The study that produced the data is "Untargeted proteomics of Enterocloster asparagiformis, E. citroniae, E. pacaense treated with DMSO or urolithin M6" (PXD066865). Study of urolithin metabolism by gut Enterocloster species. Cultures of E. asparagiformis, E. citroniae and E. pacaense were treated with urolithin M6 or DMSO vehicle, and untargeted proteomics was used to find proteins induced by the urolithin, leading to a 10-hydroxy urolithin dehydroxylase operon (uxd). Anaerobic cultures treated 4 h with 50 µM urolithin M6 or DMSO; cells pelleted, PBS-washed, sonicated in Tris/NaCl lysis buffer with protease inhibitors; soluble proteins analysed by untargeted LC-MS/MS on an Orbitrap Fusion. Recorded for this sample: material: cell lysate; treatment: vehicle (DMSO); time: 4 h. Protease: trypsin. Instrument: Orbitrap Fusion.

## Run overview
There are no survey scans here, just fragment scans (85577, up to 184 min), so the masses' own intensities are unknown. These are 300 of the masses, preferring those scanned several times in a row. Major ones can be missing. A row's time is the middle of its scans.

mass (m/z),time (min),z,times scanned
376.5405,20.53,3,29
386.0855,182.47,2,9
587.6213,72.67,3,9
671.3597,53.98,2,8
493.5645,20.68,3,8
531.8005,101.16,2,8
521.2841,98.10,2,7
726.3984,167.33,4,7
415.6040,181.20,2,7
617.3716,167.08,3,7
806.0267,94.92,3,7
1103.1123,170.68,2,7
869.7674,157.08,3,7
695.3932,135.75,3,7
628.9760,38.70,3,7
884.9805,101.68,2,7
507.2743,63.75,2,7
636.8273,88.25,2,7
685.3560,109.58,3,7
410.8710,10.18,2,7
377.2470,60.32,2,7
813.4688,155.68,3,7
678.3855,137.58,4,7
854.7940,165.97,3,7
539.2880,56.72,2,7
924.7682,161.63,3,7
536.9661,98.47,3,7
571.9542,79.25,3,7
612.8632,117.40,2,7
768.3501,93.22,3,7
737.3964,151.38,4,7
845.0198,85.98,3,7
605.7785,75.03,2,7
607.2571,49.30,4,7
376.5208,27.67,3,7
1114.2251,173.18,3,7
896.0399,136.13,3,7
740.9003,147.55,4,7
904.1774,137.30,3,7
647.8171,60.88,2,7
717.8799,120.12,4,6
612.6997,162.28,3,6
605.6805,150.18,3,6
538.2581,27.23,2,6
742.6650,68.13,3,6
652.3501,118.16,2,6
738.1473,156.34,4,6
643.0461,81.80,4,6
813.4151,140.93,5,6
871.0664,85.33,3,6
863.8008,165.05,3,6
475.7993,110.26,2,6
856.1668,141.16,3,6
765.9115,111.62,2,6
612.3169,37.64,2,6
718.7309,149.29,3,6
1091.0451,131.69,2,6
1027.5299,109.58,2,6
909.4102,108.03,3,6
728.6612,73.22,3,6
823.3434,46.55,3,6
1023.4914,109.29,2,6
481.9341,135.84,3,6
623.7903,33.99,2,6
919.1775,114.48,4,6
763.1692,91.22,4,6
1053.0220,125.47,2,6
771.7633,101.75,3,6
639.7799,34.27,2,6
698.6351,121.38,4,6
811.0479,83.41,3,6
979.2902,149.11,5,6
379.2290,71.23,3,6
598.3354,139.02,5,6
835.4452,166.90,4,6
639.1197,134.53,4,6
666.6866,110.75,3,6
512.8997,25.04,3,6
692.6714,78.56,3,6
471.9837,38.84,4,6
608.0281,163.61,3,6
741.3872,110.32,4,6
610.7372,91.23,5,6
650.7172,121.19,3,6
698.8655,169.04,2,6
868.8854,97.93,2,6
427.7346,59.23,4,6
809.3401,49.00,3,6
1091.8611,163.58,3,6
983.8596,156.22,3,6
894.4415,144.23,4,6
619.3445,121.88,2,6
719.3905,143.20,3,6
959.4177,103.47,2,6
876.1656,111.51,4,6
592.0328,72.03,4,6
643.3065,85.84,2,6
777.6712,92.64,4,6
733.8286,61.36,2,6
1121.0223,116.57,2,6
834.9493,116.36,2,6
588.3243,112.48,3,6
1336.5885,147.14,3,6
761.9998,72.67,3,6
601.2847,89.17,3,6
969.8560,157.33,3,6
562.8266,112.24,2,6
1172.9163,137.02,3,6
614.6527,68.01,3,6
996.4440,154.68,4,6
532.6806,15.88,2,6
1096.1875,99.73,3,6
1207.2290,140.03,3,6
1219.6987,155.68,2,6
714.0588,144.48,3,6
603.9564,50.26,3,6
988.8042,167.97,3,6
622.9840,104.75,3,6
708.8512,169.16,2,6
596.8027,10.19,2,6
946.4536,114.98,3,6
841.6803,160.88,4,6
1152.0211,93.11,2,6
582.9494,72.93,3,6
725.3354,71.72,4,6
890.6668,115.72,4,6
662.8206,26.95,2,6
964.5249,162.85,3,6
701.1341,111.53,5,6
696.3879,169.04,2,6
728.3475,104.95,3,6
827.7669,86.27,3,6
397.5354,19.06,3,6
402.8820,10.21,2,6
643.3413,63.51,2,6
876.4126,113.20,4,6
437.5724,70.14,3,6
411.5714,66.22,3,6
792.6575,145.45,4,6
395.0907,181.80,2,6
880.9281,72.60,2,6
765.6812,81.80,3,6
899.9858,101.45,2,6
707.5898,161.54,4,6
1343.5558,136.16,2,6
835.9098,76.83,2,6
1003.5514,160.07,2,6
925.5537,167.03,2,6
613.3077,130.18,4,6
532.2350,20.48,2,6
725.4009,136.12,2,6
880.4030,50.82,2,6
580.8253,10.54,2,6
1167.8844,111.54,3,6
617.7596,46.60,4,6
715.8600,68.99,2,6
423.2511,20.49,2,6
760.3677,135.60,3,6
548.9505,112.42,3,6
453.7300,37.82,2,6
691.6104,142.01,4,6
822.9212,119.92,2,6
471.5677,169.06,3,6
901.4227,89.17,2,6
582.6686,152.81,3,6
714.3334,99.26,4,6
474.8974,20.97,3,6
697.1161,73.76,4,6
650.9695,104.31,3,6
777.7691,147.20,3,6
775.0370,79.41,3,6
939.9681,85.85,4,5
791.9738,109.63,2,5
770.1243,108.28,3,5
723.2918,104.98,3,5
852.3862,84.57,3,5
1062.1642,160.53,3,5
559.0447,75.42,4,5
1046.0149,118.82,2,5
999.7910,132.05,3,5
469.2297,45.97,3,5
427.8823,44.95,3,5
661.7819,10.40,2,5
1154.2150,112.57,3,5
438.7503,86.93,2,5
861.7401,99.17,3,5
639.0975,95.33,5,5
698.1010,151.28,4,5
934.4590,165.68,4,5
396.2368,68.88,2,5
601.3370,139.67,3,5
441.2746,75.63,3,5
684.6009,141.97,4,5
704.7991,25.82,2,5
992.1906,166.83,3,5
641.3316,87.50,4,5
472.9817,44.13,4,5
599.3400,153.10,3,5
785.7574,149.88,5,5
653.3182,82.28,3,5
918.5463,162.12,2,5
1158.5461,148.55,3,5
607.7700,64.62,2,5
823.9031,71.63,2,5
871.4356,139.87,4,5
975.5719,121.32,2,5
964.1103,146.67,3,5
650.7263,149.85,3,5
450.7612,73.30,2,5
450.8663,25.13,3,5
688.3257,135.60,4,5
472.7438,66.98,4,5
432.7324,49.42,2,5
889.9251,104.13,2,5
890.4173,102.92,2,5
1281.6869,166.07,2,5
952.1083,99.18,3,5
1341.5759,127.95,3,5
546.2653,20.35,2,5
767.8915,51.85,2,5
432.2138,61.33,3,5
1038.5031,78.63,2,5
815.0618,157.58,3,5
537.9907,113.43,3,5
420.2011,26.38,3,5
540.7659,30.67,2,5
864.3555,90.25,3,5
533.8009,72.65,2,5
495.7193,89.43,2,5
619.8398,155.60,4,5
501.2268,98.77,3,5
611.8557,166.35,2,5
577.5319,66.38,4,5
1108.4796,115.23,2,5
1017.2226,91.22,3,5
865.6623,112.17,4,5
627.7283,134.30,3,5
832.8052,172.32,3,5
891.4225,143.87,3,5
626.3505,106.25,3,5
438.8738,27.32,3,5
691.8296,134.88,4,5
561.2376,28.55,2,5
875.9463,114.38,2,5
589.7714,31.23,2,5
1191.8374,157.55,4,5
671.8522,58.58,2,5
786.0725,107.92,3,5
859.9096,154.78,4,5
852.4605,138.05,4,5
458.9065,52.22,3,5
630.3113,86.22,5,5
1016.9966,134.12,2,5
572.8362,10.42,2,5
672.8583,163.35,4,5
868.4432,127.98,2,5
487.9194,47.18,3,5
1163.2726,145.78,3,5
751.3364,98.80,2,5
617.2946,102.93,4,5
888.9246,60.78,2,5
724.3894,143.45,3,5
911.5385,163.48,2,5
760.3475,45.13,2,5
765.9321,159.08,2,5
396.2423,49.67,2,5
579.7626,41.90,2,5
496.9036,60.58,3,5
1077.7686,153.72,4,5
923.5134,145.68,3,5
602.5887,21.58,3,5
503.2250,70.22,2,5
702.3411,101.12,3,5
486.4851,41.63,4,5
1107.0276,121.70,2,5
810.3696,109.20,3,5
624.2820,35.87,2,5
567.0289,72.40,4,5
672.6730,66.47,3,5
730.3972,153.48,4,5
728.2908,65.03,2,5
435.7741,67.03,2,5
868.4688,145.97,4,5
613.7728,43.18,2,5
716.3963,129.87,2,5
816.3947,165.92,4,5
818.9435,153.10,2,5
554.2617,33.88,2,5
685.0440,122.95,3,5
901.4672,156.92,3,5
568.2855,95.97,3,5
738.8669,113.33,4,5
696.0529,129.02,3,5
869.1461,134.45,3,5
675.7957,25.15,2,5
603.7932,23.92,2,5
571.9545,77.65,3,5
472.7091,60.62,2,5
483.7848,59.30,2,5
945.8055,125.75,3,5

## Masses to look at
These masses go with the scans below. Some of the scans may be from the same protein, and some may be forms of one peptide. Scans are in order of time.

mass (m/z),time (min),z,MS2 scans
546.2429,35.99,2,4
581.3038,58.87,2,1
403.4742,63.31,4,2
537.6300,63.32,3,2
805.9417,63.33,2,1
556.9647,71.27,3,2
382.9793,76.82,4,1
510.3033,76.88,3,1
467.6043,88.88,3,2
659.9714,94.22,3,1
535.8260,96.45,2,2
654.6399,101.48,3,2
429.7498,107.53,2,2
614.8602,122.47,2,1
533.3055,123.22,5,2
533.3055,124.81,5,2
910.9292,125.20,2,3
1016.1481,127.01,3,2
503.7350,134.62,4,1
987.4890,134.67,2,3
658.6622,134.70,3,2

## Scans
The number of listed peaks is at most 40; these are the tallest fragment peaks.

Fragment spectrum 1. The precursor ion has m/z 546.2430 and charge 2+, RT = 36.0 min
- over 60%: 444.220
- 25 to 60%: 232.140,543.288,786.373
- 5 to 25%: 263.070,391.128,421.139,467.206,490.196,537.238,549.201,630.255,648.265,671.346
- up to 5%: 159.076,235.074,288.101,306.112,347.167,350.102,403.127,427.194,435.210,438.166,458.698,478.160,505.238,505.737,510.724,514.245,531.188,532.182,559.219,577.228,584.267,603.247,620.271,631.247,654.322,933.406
Annotated peaks:
mz,ion
232.140,y2
347.167,y3
444.220,y4
543.288,y5
671.346,y6
786.373,y7
933.406,y8
467.206,y8 2+
510.724,y9 2+
159.076,b2
306.112,b3
421.139,b4
549.201,b5
648.265,b6
427.194,y4-NH3
654.322,y6-NH3
435.210,y8-CH4SO 2+
458.698,y8-NH3 2+
288.101,b3-H2O
403.127,b4-H2O
531.188,b5-H2O
584.267,b6-CH4SO
630.255,b6-H2O
620.271,a6
514.245,prec-CH4SO 2+
537.238,prec-H2O 2+
235.074,int. SM(+15.99)
263.070,int. M(+15.99)D
350.102,int. SM(+15.99)D
391.128,int. M(+15.99)DQ
478.160,int. SM(+15.99)DQ
490.196,int. M(+15.99)DQV
Best hit: ASM(+15.99)DQVPDGR 0.99

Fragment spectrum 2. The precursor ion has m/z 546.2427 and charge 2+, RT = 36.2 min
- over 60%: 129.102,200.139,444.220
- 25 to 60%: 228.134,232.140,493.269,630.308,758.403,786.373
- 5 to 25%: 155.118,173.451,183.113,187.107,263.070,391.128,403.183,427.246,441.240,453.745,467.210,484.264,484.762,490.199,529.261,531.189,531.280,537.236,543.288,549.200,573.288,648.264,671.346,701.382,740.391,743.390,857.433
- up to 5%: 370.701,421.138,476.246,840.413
Same precursor as scan 1 and at about the same time. The peaks in common include that scan's b5, b6, y2, y4, y5, y6, y7 and y8 2+.
Annotated peaks:
mz,ion
232.140,y2
444.220,y4
543.288,y5
671.346,y6
786.373,y7
467.210,y8 2+
421.138,b4
549.200,b5
648.264,b6
531.189,b5-H2O
537.236,prec-H2O 2+
391.128,int. M(+15.99)DQ
490.199,int. M(+15.99)DQV
Best hit: ASM(+15.99)DQVPDGR 0.99

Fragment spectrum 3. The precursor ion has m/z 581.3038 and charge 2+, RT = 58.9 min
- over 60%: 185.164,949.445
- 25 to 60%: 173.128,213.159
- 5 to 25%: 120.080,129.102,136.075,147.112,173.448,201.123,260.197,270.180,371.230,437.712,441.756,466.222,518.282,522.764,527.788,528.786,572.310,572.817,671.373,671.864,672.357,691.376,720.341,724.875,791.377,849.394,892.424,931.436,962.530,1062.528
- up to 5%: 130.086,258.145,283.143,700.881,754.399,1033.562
Annotated peaks:
mz,ion
147.112,y1
260.197,y2
518.282,y4
720.341,y6
791.377,y7
892.424,y8
949.445,y9
1062.528,y10
213.159,b2
270.180,b3
371.230,b4
129.102,y1-H2O
130.086,y1-NH3
437.712,y8-H2O 2+
931.436,y9-H2O
466.222,y9-H2O 2+
522.764,y10-H2O 2+
185.164,a2
Best hit: VLGTASDEELK 0.99

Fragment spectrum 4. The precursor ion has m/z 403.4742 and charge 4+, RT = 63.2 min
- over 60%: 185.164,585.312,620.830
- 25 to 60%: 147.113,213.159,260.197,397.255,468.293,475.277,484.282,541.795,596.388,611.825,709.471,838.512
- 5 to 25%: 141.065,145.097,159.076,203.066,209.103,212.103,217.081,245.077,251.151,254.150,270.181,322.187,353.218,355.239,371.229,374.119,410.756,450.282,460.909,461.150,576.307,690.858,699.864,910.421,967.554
Against scan 3, this peptide measures about 449.27 Da heavier. Recurring here: scan 3's b2, b3, b4, y1 and y2. Shifted by that mass: scan 3's y4 to 967.554 (y8 here).
Annotated peaks:
mz,ion
147.113,y1
260.197,y2
397.255,y3
468.293,y4
596.388,y5
709.471,y6
355.239,y6 2+
838.512,y7
967.554,y8
484.282,y8 2+
541.795,y9 2+
585.312,y10 2+
620.830,y11 2+
699.864,y13 2+
213.159,b2
270.181,b3
371.229,b4
450.282,y4-H2O
410.756,y7-H2O 2+
475.277,y8-H2O 2+
576.307,y10-H2O 2+
611.825,y11-H2O 2+
690.858,y13-H2O 2+
353.218,b4-H2O
185.164,a2
141.065,int. GT-H2O
159.076,int. GT
203.066,int. SD
209.103,int. AH
217.081,int. DE-CO
245.077,int. DE
251.151,int. HL
322.187,int. AHL
374.119,int. DEE
461.150,int. SDEE
Best hit: VLGTASDEELKAHLK 0.99

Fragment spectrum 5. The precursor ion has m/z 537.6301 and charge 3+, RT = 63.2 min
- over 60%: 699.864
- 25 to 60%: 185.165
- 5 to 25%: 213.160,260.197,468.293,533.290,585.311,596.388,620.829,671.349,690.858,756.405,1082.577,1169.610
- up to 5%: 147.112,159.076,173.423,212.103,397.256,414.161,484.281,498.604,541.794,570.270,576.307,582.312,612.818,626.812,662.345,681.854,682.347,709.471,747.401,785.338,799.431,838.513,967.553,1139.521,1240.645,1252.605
The same neutral mass as scan 4, in a different charge state and at about the same time. Recurring here: that scan's y6, y7, y8, y8 2+, y9 2+, y10 2+, y11 2+ and y13 2+.
Annotated peaks:
mz,ion
147.112,y1
260.197,y2
397.256,y3
468.293,y4
596.388,y5
709.471,y6
838.513,y7
967.553,y8
484.281,y8 2+
1082.577,y9
541.794,y9 2+
1169.610,y10
585.311,y10 2+
1240.645,y11
620.829,y11 2+
671.349,y12 2+
699.864,y13 2+
756.405,y14 2+
213.160,b2
576.307,y10-H2O 2+
662.345,y12-H2O 2+
690.858,y13-H2O 2+
747.401,y14-H2O 2+
185.165,a2
159.076,int. GT
Best hit: VLGTASDEELKAHLK 0.99

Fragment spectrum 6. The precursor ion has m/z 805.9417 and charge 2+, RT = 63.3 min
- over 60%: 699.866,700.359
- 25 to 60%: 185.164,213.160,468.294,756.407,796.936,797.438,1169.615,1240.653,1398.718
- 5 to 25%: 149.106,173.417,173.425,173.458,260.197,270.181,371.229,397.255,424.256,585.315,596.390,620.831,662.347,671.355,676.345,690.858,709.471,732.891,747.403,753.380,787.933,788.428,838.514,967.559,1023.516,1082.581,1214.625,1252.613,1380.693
Same neutral mass as scan 5, at another charge and at about the same time. The peaks in common include that scan's y9, y10, y10 2+, y11, y11 2+, y12 2+, y13 2+ and y14 2+.
Annotated peaks:
mz,ion
260.197,y2
397.255,y3
468.294,y4
596.390,y5
709.471,y6
838.514,y7
967.559,y8
1082.581,y9
1169.615,y10
585.315,y10 2+
1240.653,y11
620.831,y11 2+
671.355,y12 2+
1398.718,y13
699.866,y13 2+
756.407,y14 2+
213.160,b2
270.181,b3
371.229,b4
1214.625,b12
676.345,b13 2+
732.891,b14 2+
662.347,y12-H2O 2+
690.858,y13-H2O 2+
747.403,y14-H2O 2+
424.256,b5-H2O
185.164,a2
796.936,prec-H2O 2+
797.438,prec-H2O 2+ isotope
Best hit: VLGTASDEELKAHLK 0.99

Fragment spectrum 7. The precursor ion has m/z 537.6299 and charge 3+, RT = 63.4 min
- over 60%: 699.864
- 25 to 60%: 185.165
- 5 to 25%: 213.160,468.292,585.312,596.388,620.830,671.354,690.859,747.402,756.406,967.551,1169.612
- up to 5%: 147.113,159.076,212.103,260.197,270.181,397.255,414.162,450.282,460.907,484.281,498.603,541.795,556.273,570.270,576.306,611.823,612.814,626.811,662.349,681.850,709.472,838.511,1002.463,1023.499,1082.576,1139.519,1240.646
Same neutral mass as scan 4, in a different charge state and at about the same time. Recurring here: scan 4's y6, y7, y8, y8 2+, y9 2+, y10 2+, y11 2+ and y13 2+.
Annotated peaks:
mz,ion
147.113,y1
260.197,y2
397.255,y3
468.292,y4
596.388,y5
709.472,y6
838.511,y7
967.551,y8
484.281,y8 2+
1082.576,y9
541.795,y9 2+
1169.612,y10
585.312,y10 2+
1240.646,y11
620.830,y11 2+
671.354,y12 2+
699.864,y13 2+
756.406,y14 2+
213.160,b2
270.181,b3
450.282,y4-H2O
576.306,y10-H2O 2+
611.823,y11-H2O 2+
662.349,y12-H2O 2+
690.859,y13-H2O 2+
747.402,y14-H2O 2+
185.165,a2
159.076,int. GT
Best hit: VLGTASDEELKAHLK 0.99

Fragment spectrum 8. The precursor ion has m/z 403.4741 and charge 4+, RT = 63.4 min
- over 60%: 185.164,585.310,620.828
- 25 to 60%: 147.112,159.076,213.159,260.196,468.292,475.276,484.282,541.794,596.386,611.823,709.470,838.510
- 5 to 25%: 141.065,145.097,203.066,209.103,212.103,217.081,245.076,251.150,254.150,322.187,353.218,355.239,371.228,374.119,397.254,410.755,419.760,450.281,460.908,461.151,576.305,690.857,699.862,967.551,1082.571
Same precursor as scan 4 and at about the same time. The peaks in common include that scan's y6 2+, y7, y8, y8 2+, y9 2+, y10 2+, y11 2+ and y13 2+.
Annotated peaks:
mz,ion
147.112,y1
260.196,y2
397.254,y3
468.292,y4
596.386,y5
709.470,y6
355.239,y6 2+
838.510,y7
419.760,y7 2+
967.551,y8
484.282,y8 2+
1082.571,y9
541.794,y9 2+
585.310,y10 2+
620.828,y11 2+
699.862,y13 2+
213.159,b2
371.228,b4
450.281,y4-H2O
410.755,y7-H2O 2+
475.276,y8-H2O 2+
576.305,y10-H2O 2+
611.823,y11-H2O 2+
690.857,y13-H2O 2+
353.218,b4-H2O
185.164,a2
141.065,int. GT-H2O
159.076,int. GT
203.066,int. SD
209.103,int. AH
217.081,int. DE-CO
245.076,int. DE
251.150,int. HL
322.187,int. AHL
374.119,int. DEE
461.151,int. SDEE
Best hit: VLGTASDEELKAHLK 0.99

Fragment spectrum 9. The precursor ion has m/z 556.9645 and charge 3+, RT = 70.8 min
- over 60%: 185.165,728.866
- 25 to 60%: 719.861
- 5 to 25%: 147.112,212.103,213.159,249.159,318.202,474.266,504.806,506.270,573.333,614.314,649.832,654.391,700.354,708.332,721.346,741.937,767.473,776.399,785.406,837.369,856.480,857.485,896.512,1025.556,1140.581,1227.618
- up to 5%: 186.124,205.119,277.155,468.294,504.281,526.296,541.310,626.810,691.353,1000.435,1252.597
Against scan 6, the neutral mass is about 58.00 Da heavier. The peaks in common include scan 6's b2. Shifted by that mass: scan 6's y2 to 318.202, y4 to 526.296, y5 to 654.391, y6 to 767.473, y7 to 896.512.
Annotated peaks:
mz,ion
205.119,y1
318.202,y2
526.296,y4
654.391,y5
767.473,y6
896.512,y7
1025.556,y8
1140.581,y9
1227.618,y10
614.314,y10 2+
649.832,y11 2+
700.354,y12 2+
728.866,y13 2+
785.406,y14 2+
213.159,b2
504.281,y8-H2O 2+
691.353,y12-H2O 2+
719.861,y13-H2O 2+
776.399,y14-H2O 2+
185.165,a2
Best hit: VLGTASDEELKAHLK(+58.01) 0.55 or VLGTASDEELK(+58.01)AHLK 0.10
Localization is not certain.

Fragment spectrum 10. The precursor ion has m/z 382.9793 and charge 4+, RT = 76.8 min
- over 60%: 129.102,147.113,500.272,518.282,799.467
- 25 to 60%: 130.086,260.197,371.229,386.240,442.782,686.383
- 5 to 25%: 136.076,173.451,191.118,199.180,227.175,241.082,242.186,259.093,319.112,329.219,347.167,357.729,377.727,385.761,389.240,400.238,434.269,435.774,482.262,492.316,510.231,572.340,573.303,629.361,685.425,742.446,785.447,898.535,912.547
Annotated peaks:
mz,ion
147.113,y1
260.197,y2
389.240,y3
518.282,y4
572.340,b5
685.425,b6
912.547,b9
129.102,y1-H2O
130.086,y1-NH3
242.186,y2-H2O
371.229,y3-H2O
500.272,y4-H2O
199.180,int. LL-CO
227.175,int. LL
241.082,int. EE-H2O
259.093,int. EE
Best hit: KSDKLLIGGVEELK 0.99

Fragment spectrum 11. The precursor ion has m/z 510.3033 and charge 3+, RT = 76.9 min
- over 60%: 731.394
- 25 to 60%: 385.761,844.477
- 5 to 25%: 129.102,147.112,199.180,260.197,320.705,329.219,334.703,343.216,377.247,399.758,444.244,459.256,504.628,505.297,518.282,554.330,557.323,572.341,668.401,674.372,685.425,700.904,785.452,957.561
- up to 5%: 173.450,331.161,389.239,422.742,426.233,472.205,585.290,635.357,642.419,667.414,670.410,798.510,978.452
The same neutral mass as scan 10, in a different charge state and at about the same time. Recurring here: that scan's b5, b6, y1, y2, y3 and y4.
Annotated peaks:
mz,ion
147.112,y1
260.197,y2
389.239,y3
518.282,y4
674.372,y6
731.394,y7
844.477,y8
422.742,y8 2+
957.561,y9
700.904,y13 2+
331.161,b3
459.256,b4
572.341,b5
685.425,b6
343.216,b6 2+
798.510,b7
399.758,b7 2+
635.357,b12 2+
129.102,y1-H2O
554.330,b5-H2O
667.414,b6-H2O
668.401,b6-NH3
334.703,b6-NH3 2+
504.628,prec-NH3 3+
444.244,int. SDKL
Best hit: KSDKLLIGGVEELK 0.99

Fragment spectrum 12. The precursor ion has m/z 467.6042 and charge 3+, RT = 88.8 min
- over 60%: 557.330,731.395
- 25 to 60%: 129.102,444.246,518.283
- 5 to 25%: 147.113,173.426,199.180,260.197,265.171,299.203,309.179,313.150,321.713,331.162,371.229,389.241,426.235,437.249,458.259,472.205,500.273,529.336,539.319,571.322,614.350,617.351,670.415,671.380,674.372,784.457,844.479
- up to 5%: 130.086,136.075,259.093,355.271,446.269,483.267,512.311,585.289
Relative to scan 11, this peptide measures about 128.10 Da lighter. Recurring here: that scan's y1, y2, y3, y4, y6, y7 and y8. Moved by the same mass: that scan's b4 to 331.162 (b3 here), b5 to 444.246 (b4 here), b6 to 557.330 (b5 here), b7 to 670.415 (b6 here).
Annotated peaks:
mz,ion
147.113,y1
260.197,y2
389.241,y3
518.283,y4
617.351,y5
309.179,y5 2+
674.372,y6
731.395,y7
844.479,y8
331.162,b3
444.246,b4
557.330,b5
670.415,b6
784.457,b8
129.102,y1-H2O
130.086,y1-NH3
371.229,y3-H2O
500.273,y4-H2O
313.150,b3-H2O
426.235,b4-H2O
539.319,b5-H2O
529.336,a5
259.093,int. EE
355.271,int. KLL
Best hit: SDKLLIGGVEELK 0.99

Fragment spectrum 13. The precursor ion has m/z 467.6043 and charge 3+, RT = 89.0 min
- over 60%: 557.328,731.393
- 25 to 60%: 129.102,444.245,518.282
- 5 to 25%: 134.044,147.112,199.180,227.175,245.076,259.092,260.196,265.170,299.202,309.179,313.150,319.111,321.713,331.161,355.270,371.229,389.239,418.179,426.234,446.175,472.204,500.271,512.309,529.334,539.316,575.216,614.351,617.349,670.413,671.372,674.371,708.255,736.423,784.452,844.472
Same precursor as scan 12 and at about the same time. Recurring here: that scan's y2, y3, y4, y5, y5 2+, y6, y7 and y8.
Annotated peaks:
mz,ion
147.112,y1
260.196,y2
389.239,y3
518.282,y4
617.349,y5
309.179,y5 2+
674.371,y6
731.393,y7
844.472,y8
331.161,b3
444.245,b4
557.328,b5
670.413,b6
784.452,b8
129.102,y1-H2O
371.229,y3-H2O
500.271,y4-H2O
313.150,b3-H2O
426.234,b4-H2O
539.316,b5-H2O
529.334,a5
199.180,int. LL-CO
227.175,int. LL
259.092,int. EE
355.270,int. KLL
Best hit: SDKLLIGGVEELK 0.99

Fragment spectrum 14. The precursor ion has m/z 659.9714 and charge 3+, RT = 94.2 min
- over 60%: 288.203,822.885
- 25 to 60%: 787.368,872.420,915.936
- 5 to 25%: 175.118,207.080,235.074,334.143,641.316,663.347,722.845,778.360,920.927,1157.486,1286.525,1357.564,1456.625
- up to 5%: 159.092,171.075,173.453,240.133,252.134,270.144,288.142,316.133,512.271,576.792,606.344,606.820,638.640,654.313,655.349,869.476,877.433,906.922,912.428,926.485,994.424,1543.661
Annotated peaks:
mz,ion
175.118,y1
288.203,y2
663.347,y5
512.271,y8 2+
576.792,y9 2+
641.316,y10 2+
722.845,y11 2+
787.368,y12 2+
822.885,y13 2+
872.420,y14 2+
915.936,y15 2+
235.074,b2
334.143,b3
778.360,y12-H2O 2+
906.922,y15-H2O 2+
171.075,b2-CH4SO
270.144,b3-CH4SO
316.133,b3-H2O
207.080,a2
638.640,prec-CH4SO 3+
Best hit: M(+15.99)SVAEYEEFGRPYDLR 0.99

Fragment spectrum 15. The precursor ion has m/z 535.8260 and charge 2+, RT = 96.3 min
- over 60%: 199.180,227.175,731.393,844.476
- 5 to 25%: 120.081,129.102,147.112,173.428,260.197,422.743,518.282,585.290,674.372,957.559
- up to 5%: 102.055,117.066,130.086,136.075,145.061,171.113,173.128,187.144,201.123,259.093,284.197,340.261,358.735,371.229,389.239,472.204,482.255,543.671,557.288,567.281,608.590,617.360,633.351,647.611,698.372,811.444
Against scan 12, this peptide measures about 330.15 Da lighter. Recurring here: that scan's y1, y2, y3, y4, y6, y7 and y8. Moved by the same mass: that scan's b5 to 227.175 (b2 here), b6 to 340.261 (b3 here).
Annotated peaks:
mz,ion
147.112,y1
260.197,y2
389.239,y3
518.282,y4
674.372,y6
731.393,y7
844.476,y8
422.743,y8 2+
957.559,y9
227.175,b2
340.261,b3
129.102,y1-H2O
130.086,y1-NH3
371.229,y3-H2O
199.180,a2
171.113,int. IG
259.093,int. EE
284.197,int. LIG
102.055,Imm-E
Best hit: LLIGGVEELK 0.99

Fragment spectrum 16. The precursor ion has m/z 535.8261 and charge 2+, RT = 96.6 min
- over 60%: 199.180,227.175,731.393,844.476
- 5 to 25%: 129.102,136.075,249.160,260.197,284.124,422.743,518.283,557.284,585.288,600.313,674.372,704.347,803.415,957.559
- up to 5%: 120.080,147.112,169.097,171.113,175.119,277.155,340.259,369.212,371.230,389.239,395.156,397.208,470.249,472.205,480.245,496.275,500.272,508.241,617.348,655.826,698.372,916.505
Same precursor as scan 15 and at about the same time. Recurring here: that scan's y2, y3, y4, y6, y7, y8, y8 2+ and y9.
Annotated peaks:
mz,ion
147.112,y1
260.197,y2
389.239,y3
518.283,y4
617.348,y5
674.372,y6
731.393,y7
844.476,y8
422.743,y8 2+
957.559,y9
227.175,b2
340.259,b3
129.102,y1-H2O
371.230,y3-H2O
500.272,y4-H2O
199.180,a2
171.113,int. IG
Best hit: LLIGGVEELK 0.99
Probable co-eluting peptide: IYEPADIVFSSAHR, 3+, precursor 535.61. Ions: y1 175.119, b2 277.155, y4 470.249, y6 704.347, y7 803.415, y8 916.505

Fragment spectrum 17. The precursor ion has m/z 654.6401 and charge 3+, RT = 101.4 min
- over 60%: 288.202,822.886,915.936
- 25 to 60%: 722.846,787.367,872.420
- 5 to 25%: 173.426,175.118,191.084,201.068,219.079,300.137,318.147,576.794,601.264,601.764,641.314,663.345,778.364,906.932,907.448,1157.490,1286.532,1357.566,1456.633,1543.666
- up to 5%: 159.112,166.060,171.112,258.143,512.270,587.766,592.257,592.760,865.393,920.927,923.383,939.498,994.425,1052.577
Against scan 14, the neutral mass is about 15.99 Da lighter. The peaks in common include that scan's y8 2+, y9 2+, y10 2+, y11 2+, y12 2+, y13 2+, y14 2+ and y15 2+. Moved by the same mass: scan 14's b2 to 219.079, b3 to 318.147.
Annotated peaks:
mz,ion
175.118,y1
288.202,y2
663.345,y5
512.270,y8 2+
576.794,y9 2+
641.314,y10 2+
722.846,y11 2+
787.367,y12 2+
822.886,y13 2+
872.420,y14 2+
915.936,y15 2+
219.079,b2
318.147,b3
778.364,y12-H2O 2+
906.932,y15-H2O 2+
201.068,b2-H2O
300.137,b3-H2O
191.084,a2
171.112,int. VA
258.143,int. SVA
Best hit: MSVAEYEEFGRPYDLR 0.99

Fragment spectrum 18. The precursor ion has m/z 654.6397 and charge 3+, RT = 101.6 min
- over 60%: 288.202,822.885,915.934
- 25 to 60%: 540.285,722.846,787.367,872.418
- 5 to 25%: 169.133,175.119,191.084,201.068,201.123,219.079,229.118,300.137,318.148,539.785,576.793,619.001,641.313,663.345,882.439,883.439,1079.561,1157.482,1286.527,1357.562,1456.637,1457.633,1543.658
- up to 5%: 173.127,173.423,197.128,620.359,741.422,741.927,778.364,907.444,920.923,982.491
The same precursor as scan 17 and at about the same time. Recurring here: scan 17's y5, y9 2+, y10 2+, y11 2+, y12 2+, y13 2+, y14 2+ and y15 2+.
Annotated peaks:
mz,ion
175.119,y1
288.202,y2
663.345,y5
576.793,y9 2+
641.313,y10 2+
722.846,y11 2+
787.367,y12 2+
822.885,y13 2+
872.418,y14 2+
915.934,y15 2+
219.079,b2
318.148,b3
778.364,y12-H2O 2+
201.068,b2-H2O
300.137,b3-H2O
191.084,a2
201.123,int. DL-CO
229.118,int. DL
Best hit: MSVAEYEEFGRPYDLR 0.99

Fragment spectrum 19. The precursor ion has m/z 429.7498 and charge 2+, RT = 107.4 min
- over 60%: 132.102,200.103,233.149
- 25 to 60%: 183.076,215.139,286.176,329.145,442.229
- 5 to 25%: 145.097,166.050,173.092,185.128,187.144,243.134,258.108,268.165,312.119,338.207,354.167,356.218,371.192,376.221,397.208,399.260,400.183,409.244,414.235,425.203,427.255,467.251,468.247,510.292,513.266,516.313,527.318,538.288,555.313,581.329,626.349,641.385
Annotated peaks:
mz,ion
132.102,y1
233.149,y2
200.103,b2
329.145,b3
442.229,b4
555.313,b5
626.349,b6
215.139,y2-H2O
286.176,y3-H2O
399.260,y4-H2O
641.385,y6-H2O
183.076,b2-NH3
312.119,b3-NH3
425.203,b4-NH3
538.288,b5-NH3
414.235,a4
527.318,a5
145.097,int. AT-CO
173.092,int. AT
185.128,int. LA
243.134,int. EI
258.108,int. QE
338.207,int. EIL-H2O
356.218,int. EIL
371.192,int. QEI
427.255,int. EILA
Best hit: AQEILATI 0.99

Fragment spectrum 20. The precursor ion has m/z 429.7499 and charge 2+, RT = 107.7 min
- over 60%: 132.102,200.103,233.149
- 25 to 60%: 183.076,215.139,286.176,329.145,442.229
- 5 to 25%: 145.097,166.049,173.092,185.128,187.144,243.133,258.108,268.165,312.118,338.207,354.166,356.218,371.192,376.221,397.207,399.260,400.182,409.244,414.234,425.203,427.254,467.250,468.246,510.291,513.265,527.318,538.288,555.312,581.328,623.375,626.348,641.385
The same precursor as scan 19 and at about the same time. The peaks in common include scan 19's b2, b3, b4, b5, b6, y1 and y2.
Annotated peaks:
mz,ion
132.102,y1
233.149,y2
200.103,b2
329.145,b3
442.229,b4
555.312,b5
626.348,b6
215.139,y2-H2O
286.176,y3-H2O
399.260,y4-H2O
641.385,y6-H2O
183.076,b2-NH3
312.118,b3-NH3
425.203,b4-NH3
538.288,b5-NH3
414.234,a4
527.318,a5
145.097,int. AT-CO
173.092,int. AT
185.128,int. LA
243.133,int. EI
258.108,int. QE
338.207,int. EIL-H2O
356.218,int. EIL
371.192,int. QEI
427.254,int. EILA
Best hit: AQEILATI 0.99

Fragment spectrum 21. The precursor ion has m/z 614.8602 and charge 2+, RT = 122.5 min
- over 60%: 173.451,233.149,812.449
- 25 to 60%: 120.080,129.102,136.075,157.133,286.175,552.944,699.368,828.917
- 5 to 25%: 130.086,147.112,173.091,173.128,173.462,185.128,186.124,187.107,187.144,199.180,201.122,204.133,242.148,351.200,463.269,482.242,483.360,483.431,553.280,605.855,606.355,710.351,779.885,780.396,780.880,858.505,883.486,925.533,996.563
Relative to scan 20, this peptide measures about 370.22 Da heavier. Shared peaks include scan 20's y2. Shifted by that mass: that scan's b3 to 699.368 (b6 here), b4 to 812.449 (b7 here), b5 to 925.533 (b8 here), b6 to 996.563 (b9 here).
Annotated peaks:
mz,ion
233.149,y2
185.128,b2
699.368,b6
812.449,b7
925.533,b8
463.269,b8 2+
996.563,b9
286.175,y3-H2O
157.133,a2
605.855,prec-H2O 2+
606.355,prec-H2O 2+ isotope
Best hit: LAK(+58.01)AQEILATI 0.70

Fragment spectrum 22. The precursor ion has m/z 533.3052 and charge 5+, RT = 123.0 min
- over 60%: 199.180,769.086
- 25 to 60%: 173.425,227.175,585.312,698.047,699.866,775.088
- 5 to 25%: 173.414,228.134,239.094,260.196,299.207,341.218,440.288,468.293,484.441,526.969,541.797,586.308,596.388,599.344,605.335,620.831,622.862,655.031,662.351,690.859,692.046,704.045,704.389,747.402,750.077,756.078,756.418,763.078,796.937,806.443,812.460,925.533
Against scan 6, the neutral mass is about 1051.62 Da heavier. Recurring here: scan 6's y2, y4, y5, y10 2+, y11 2+ and y13 2+.
Annotated peaks:
mz,ion
260.196,y2
468.293,y4
596.388,y5
541.797,y9 2+
585.312,y10 2+
620.831,y11 2+
699.866,y13 2+
704.045,y19 3+
775.088,y22 3+
227.175,b2
662.351,y12-H2O 2+
690.859,y13-H2O 2+
747.402,y14-H2O 2+
796.937,y15-H2O 2+
199.180,a2
228.134,int. IGG
341.218,int. LIGG
Best hit: LLIGGVEELKVLGTASDEELKAHLK 0.99

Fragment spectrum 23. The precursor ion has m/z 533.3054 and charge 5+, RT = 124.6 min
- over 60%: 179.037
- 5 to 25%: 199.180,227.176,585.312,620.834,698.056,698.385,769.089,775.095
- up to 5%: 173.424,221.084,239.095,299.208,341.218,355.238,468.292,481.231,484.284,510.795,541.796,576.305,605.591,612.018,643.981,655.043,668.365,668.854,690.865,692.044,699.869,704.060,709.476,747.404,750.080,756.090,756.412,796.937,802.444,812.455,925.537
The same precursor as scan 22, but 2 min later. Recurring here: scan 22's b2, y4, y9 2+, y10 2+, y11 2+, y13 2+, y19 3+ and y22 3+.
Annotated peaks:
mz,ion
468.292,y4
709.476,y6
355.238,y6 2+
484.284,y8 2+
541.796,y9 2+
585.312,y10 2+
620.834,y11 2+
699.869,y13 2+
756.412,y14 2+
704.060,y19 3+
775.095,y22 3+
227.176,b2
756.090,b22 3+
576.305,y10-H2O 2+
690.865,y13-H2O 2+
747.404,y14-H2O 2+
796.937,y15-H2O 2+
199.180,a2
341.218,int. LIGG
Best hit: LLIGGVEELKVLGTASDEELKAHLK 0.99

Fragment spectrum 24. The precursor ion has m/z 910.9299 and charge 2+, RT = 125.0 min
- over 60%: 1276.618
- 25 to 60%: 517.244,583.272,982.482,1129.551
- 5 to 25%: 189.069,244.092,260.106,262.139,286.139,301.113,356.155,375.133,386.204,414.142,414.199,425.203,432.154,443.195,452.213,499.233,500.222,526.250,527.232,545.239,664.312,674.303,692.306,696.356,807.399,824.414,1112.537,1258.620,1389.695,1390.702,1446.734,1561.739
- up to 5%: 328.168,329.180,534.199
Annotated peaks:
mz,ion
262.139,y2
425.203,y3
526.250,y4
583.272,y5
696.356,y6
824.414,y7
982.482,y9
1129.551,y10
1276.618,y11
1389.695,y12
1446.734,y13
1561.739,y14
189.069,b2
260.106,b3
375.133,b4
432.154,b5
545.239,b6
692.306,b7
1258.620,y11-H2O
414.142,b5-H2O
527.232,b6-H2O
517.244,a6
664.312,a7
244.092,int. GAD
286.139,int. DGI
301.113,int. GADG
329.180,int. SQL
386.204,int. SQLG
1390.702,y12 isotope
Best hit: MGADGIFFASQLGTYDK 0.99

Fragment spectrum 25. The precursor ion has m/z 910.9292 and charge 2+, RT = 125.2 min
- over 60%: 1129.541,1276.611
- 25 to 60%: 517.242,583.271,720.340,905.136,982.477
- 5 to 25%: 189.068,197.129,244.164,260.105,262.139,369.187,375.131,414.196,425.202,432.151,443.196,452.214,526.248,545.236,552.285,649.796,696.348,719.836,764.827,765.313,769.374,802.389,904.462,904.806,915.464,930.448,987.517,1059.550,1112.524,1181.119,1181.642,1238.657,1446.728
The same precursor as scan 24 and at about the same time. Shared peaks include scan 24's y3, y4, y5, y6, y9, y10, y11 and y13.
Annotated peaks:
mz,ion
262.139,y2
425.202,y3
526.248,y4
583.271,y5
696.348,y6
982.477,y9
1129.541,y10
1276.611,y11
1446.728,y13
189.068,b2
260.105,b3
375.131,b4
432.151,b5
545.236,b6
1112.524,y10-NH3
517.242,a6
Best hit: MGADGIFFASQLGTYDK 0.99

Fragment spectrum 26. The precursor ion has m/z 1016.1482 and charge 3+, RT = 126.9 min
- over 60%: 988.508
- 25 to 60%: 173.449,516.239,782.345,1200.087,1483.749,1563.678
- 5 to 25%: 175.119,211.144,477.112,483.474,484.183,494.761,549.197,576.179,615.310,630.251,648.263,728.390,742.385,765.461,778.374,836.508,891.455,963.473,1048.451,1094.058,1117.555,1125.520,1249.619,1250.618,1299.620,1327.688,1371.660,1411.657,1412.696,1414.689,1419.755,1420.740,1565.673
Annotated peaks:
mz,ion
175.119,y1
516.239,y4
615.310,y5
778.374,y6
891.455,y7
988.508,y8
494.761,y8 2+
1563.678,y13
782.345,y13 2+
1094.058,y19 2+
1200.087,y21 2+
1249.619,y22 2+
549.197,b5
648.263,b6
1299.620,b12
1412.696,b13
1483.749,b14
742.385,b14 2+
630.251,b6-H2O
1419.755,b14-CH4SO
211.144,int. PL
477.112,int. PGC[+58.0055]C[+58.0055]
576.179,int. PGC[+58.0055]C[+58.0055]V
Best hit: ASM[+15.9949]DQVPDGRLILAPGC[+58.0055]C[+58.0055]VPLYVPEDR 0.90

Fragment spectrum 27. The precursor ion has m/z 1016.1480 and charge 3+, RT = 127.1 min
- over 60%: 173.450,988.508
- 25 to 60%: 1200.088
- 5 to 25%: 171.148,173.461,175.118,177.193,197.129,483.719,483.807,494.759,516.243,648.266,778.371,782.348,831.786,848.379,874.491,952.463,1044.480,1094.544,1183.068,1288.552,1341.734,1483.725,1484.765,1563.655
The same precursor as scan 26 and at about the same time. The peaks in common include scan 26's y1, y4, y6, y8, y8 2+, y13, y13 2+ and y21 2+.
Annotated peaks:
mz,ion
175.118,y1
516.243,y4
778.371,y6
988.508,y8
494.759,y8 2+
1563.655,y13
782.348,y13 2+
1200.088,y21 2+
648.266,b6
197.129,int. VP
Best hit: ASM[+15.9949]DQVPDGRLILAPGC[+58.0055]C[+58.0055]VPLYVPEDR 0.60

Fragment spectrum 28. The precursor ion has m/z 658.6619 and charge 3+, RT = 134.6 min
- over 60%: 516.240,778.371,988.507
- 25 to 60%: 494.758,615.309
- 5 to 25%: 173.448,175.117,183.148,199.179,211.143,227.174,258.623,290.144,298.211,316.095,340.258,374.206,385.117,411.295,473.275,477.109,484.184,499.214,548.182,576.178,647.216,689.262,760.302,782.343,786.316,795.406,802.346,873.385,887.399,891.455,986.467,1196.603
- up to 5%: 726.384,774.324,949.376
Relative to scan 26, this peptide measures about 1072.46 Da lighter. Shared peaks include that scan's y1, y4, y5, y6, y7, y8, y8 2+ and y13 2+. Shifted by that mass: scan 26's b14 to 411.295 (b4 here).
Annotated peaks:
mz,ion
175.117,y1
290.144,y2
516.240,y4
258.623,y4 2+
615.309,y5
778.371,y6
891.455,y7
988.507,y8
494.758,y8 2+
782.343,y13 2+
227.174,b2
340.258,b3
411.295,b4
726.384,b7
887.399,b8
986.467,b9
1196.603,b11
499.214,y4-NH3
199.179,a2
183.148,int. PL-CO
211.143,int. PL
298.211,int. ILA
316.095,int. PGC[+58.0055]
374.206,int. PLY
473.275,int. VPLY
477.109,int. PGC[+58.0055]C[+58.0055]
576.178,int. PGC[+58.0055]C[+58.0055]V
Best hit: LILAPGC[+58.0055]C[+58.0055]VPLYVPEDR 0.90

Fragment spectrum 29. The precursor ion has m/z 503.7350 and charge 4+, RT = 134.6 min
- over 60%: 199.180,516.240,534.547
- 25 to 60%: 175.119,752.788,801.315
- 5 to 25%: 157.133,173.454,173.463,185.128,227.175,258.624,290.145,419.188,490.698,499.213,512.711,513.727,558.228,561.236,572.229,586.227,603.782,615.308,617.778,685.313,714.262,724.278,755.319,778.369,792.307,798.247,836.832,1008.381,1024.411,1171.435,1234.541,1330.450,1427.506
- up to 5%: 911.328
Annotated peaks: -
Best hit: no confident match

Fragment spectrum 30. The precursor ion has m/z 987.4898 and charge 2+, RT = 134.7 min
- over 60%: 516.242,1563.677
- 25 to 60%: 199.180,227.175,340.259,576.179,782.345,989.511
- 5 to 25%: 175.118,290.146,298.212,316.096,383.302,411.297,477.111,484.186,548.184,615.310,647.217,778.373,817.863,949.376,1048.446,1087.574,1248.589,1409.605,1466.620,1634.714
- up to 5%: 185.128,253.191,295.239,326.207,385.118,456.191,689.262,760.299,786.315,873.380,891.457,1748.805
Same neutral mass as scan 28, at another charge and at about the same time. Recurring here: that scan's b4, y1, y2, y4, y5, y6, y7 and y13 2+.
Annotated peaks:
mz,ion
175.118,y1
290.146,y2
516.242,y4
615.310,y5
778.373,y6
891.457,y7
1087.574,y9
1248.589,y10
1409.605,y11
1466.620,y12
1563.677,y13
782.345,y13 2+
1634.714,y14
817.863,y14 2+
227.175,b2
340.259,b3
411.297,b4
199.180,a2
383.302,a4
185.128,int. LA
298.212,int. ILA
316.096,int. PGC[+58.0055]
477.111,int. PGC[+58.0055]C[+58.0055]
576.179,int. PGC[+58.0055]C[+58.0055]V
Best hit: LILAPGC[+58.0055]C[+58.0055]VPLYVPEDR 0.90

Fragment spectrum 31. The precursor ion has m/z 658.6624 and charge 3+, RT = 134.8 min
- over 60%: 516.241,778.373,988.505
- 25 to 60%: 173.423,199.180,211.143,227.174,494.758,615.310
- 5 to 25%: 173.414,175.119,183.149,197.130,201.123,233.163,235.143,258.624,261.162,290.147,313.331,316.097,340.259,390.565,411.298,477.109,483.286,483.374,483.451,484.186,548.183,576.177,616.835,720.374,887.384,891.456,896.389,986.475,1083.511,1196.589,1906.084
The same neutral mass as scan 30, in a different charge state and at about the same time. Shared peaks include that scan's b3, b4, y1, y2, y4, y5, y6 and y7.
Annotated peaks:
mz,ion
175.119,y1
290.147,y2
516.241,y4
258.624,y4 2+
615.310,y5
778.373,y6
891.456,y7
988.505,y8
494.758,y8 2+
227.174,b2
340.259,b3
411.298,b4
887.384,b8
986.475,b9
1083.511,b10
1196.589,b11
199.180,a2
183.149,int. PL-CO
211.143,int. PL
316.097,int. PGC[+58.0055]
477.109,int. PGC[+58.0055]C[+58.0055]
576.177,int. PGC[+58.0055]C[+58.0055]V
Best hit: LILAPGC[+58.0055]C[+58.0055]VPLYVPEDR 0.90

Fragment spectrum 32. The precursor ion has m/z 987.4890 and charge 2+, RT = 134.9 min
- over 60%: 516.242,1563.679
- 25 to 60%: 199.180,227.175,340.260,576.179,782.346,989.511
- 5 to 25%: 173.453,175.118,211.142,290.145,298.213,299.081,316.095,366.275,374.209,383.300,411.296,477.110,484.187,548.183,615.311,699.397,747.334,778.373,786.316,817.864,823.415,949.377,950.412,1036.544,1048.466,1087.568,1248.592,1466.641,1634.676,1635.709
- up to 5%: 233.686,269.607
Same neutral mass as scan 28, in a different charge state and at about the same time. The peaks in common include scan 28's b3, b4, y1, y2, y4, y5, y6 and y13 2+.
Annotated peaks:
mz,ion
175.118,y1
290.145,y2
516.242,y4
615.311,y5
778.373,y6
1087.568,y9
1248.592,y10
1466.641,y12
1563.679,y13
782.346,y13 2+
817.864,y14 2+
227.175,b2
340.260,b3
411.296,b4
199.180,a2
383.300,a4
211.142,int. PL
298.213,int. ILA
316.095,int. PGC[+58.0055]
374.209,int. PLY
477.110,int. PGC[+58.0055]C[+58.0055]
576.179,int. PGC[+58.0055]C[+58.0055]V
Best hit: LILAPGC[+58.0055]C[+58.0055]VPLYVPEDR 0.90

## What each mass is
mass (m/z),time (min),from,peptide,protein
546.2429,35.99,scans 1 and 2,ASM(+15.99)DQVPDGR,Uroporphyrinogen decarboxylase (A0A3E2VSA2)
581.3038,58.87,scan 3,VLGTASDEELK,Uroporphyrinogen decarboxylase (A0A3E2VSA2)
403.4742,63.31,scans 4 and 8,VLGTASDEELKAHLK,Uroporphyrinogen decarboxylase (A0A3E2VSA2)
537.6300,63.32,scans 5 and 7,VLGTASDEELKAHLK,Uroporphyrinogen decarboxylase (A0A3E2VSA2)
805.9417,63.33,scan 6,VLGTASDEELKAHLK,Uroporphyrinogen decarboxylase (A0A3E2VSA2)
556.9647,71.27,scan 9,VLGTASDEELKAHLK(+58.01) (uncertain),"Uroporphyrinogen decarboxylase (A0A3E2VSA2), if the peptide is right"
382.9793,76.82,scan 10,KSDKLLIGGVEELK,Uroporphyrinogen decarboxylase (A0A3E2VSA2)
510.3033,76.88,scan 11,KSDKLLIGGVEELK,Uroporphyrinogen decarboxylase (A0A3E2VSA2)
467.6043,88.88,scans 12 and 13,SDKLLIGGVEELK,Uroporphyrinogen decarboxylase (A0A3E2VSA2)
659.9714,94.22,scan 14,M(+15.99)SVAEYEEFGRPYDLR,Uroporphyrinogen decarboxylase (A0A3E2VSA2)
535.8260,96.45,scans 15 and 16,LLIGGVEELK,Uroporphyrinogen decarboxylase (A0A3E2VSA2)
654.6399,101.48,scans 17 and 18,MSVAEYEEFGRPYDLR,Uroporphyrinogen decarboxylase (A0A3E2VSA2)
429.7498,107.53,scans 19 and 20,AQEILATI,Uroporphyrinogen decarboxylase (A0A3E2VSA2)
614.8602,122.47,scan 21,LAK(+58.01)AQEILATI (uncertain),"Uroporphyrinogen decarboxylase (A0A3E2VSA2), if the peptide is right"
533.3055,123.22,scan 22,LLIGGVEELKVLGTASDEELKAHLK,Uroporphyrinogen decarboxylase (A0A3E2VSA2)
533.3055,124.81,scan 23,LLIGGVEELKVLGTASDEELKAHLK,Uroporphyrinogen decarboxylase (A0A3E2VSA2)
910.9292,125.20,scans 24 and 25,MGADGIFFASQLGTYDK,Uroporphyrinogen decarboxylase (A0A3E2VSA2)
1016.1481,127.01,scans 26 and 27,ASM[+15.9949]DQVPDGRLILAPGC[+58.0055]C[+58.0055]VPLYVPEDR,Uroporphyrinogen decarboxylase (A0A3E2VSA2)
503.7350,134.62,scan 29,unlabelled,-
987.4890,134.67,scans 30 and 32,LILAPGC[+58.0055]C[+58.0055]VPLYVPEDR,Uroporphyrinogen decarboxylase (A0A3E2VSA2)
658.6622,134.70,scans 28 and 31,LILAPGC[+58.0055]C[+58.0055]VPLYVPEDR,Uroporphyrinogen decarboxylase (A0A3E2VSA2)

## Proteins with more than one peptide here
- Scans 1, 2, 3, 4, 5, 6, 7, 8, 10, 11, 12, 13, 14, 15, 16, 17, 18, 19, 20, 22, 23, 24, 25, 26, 28, 30, 31 and 32: 12 peptides of Uroporphyrinogen decarboxylase (ABID13_002836, A0A3E2VSA2, Enterocloster citroniae). These scans cover residues 184-216, 266-321 and 325-332 of its 332 residues. Scans 9, 21 and 27 may belong here too.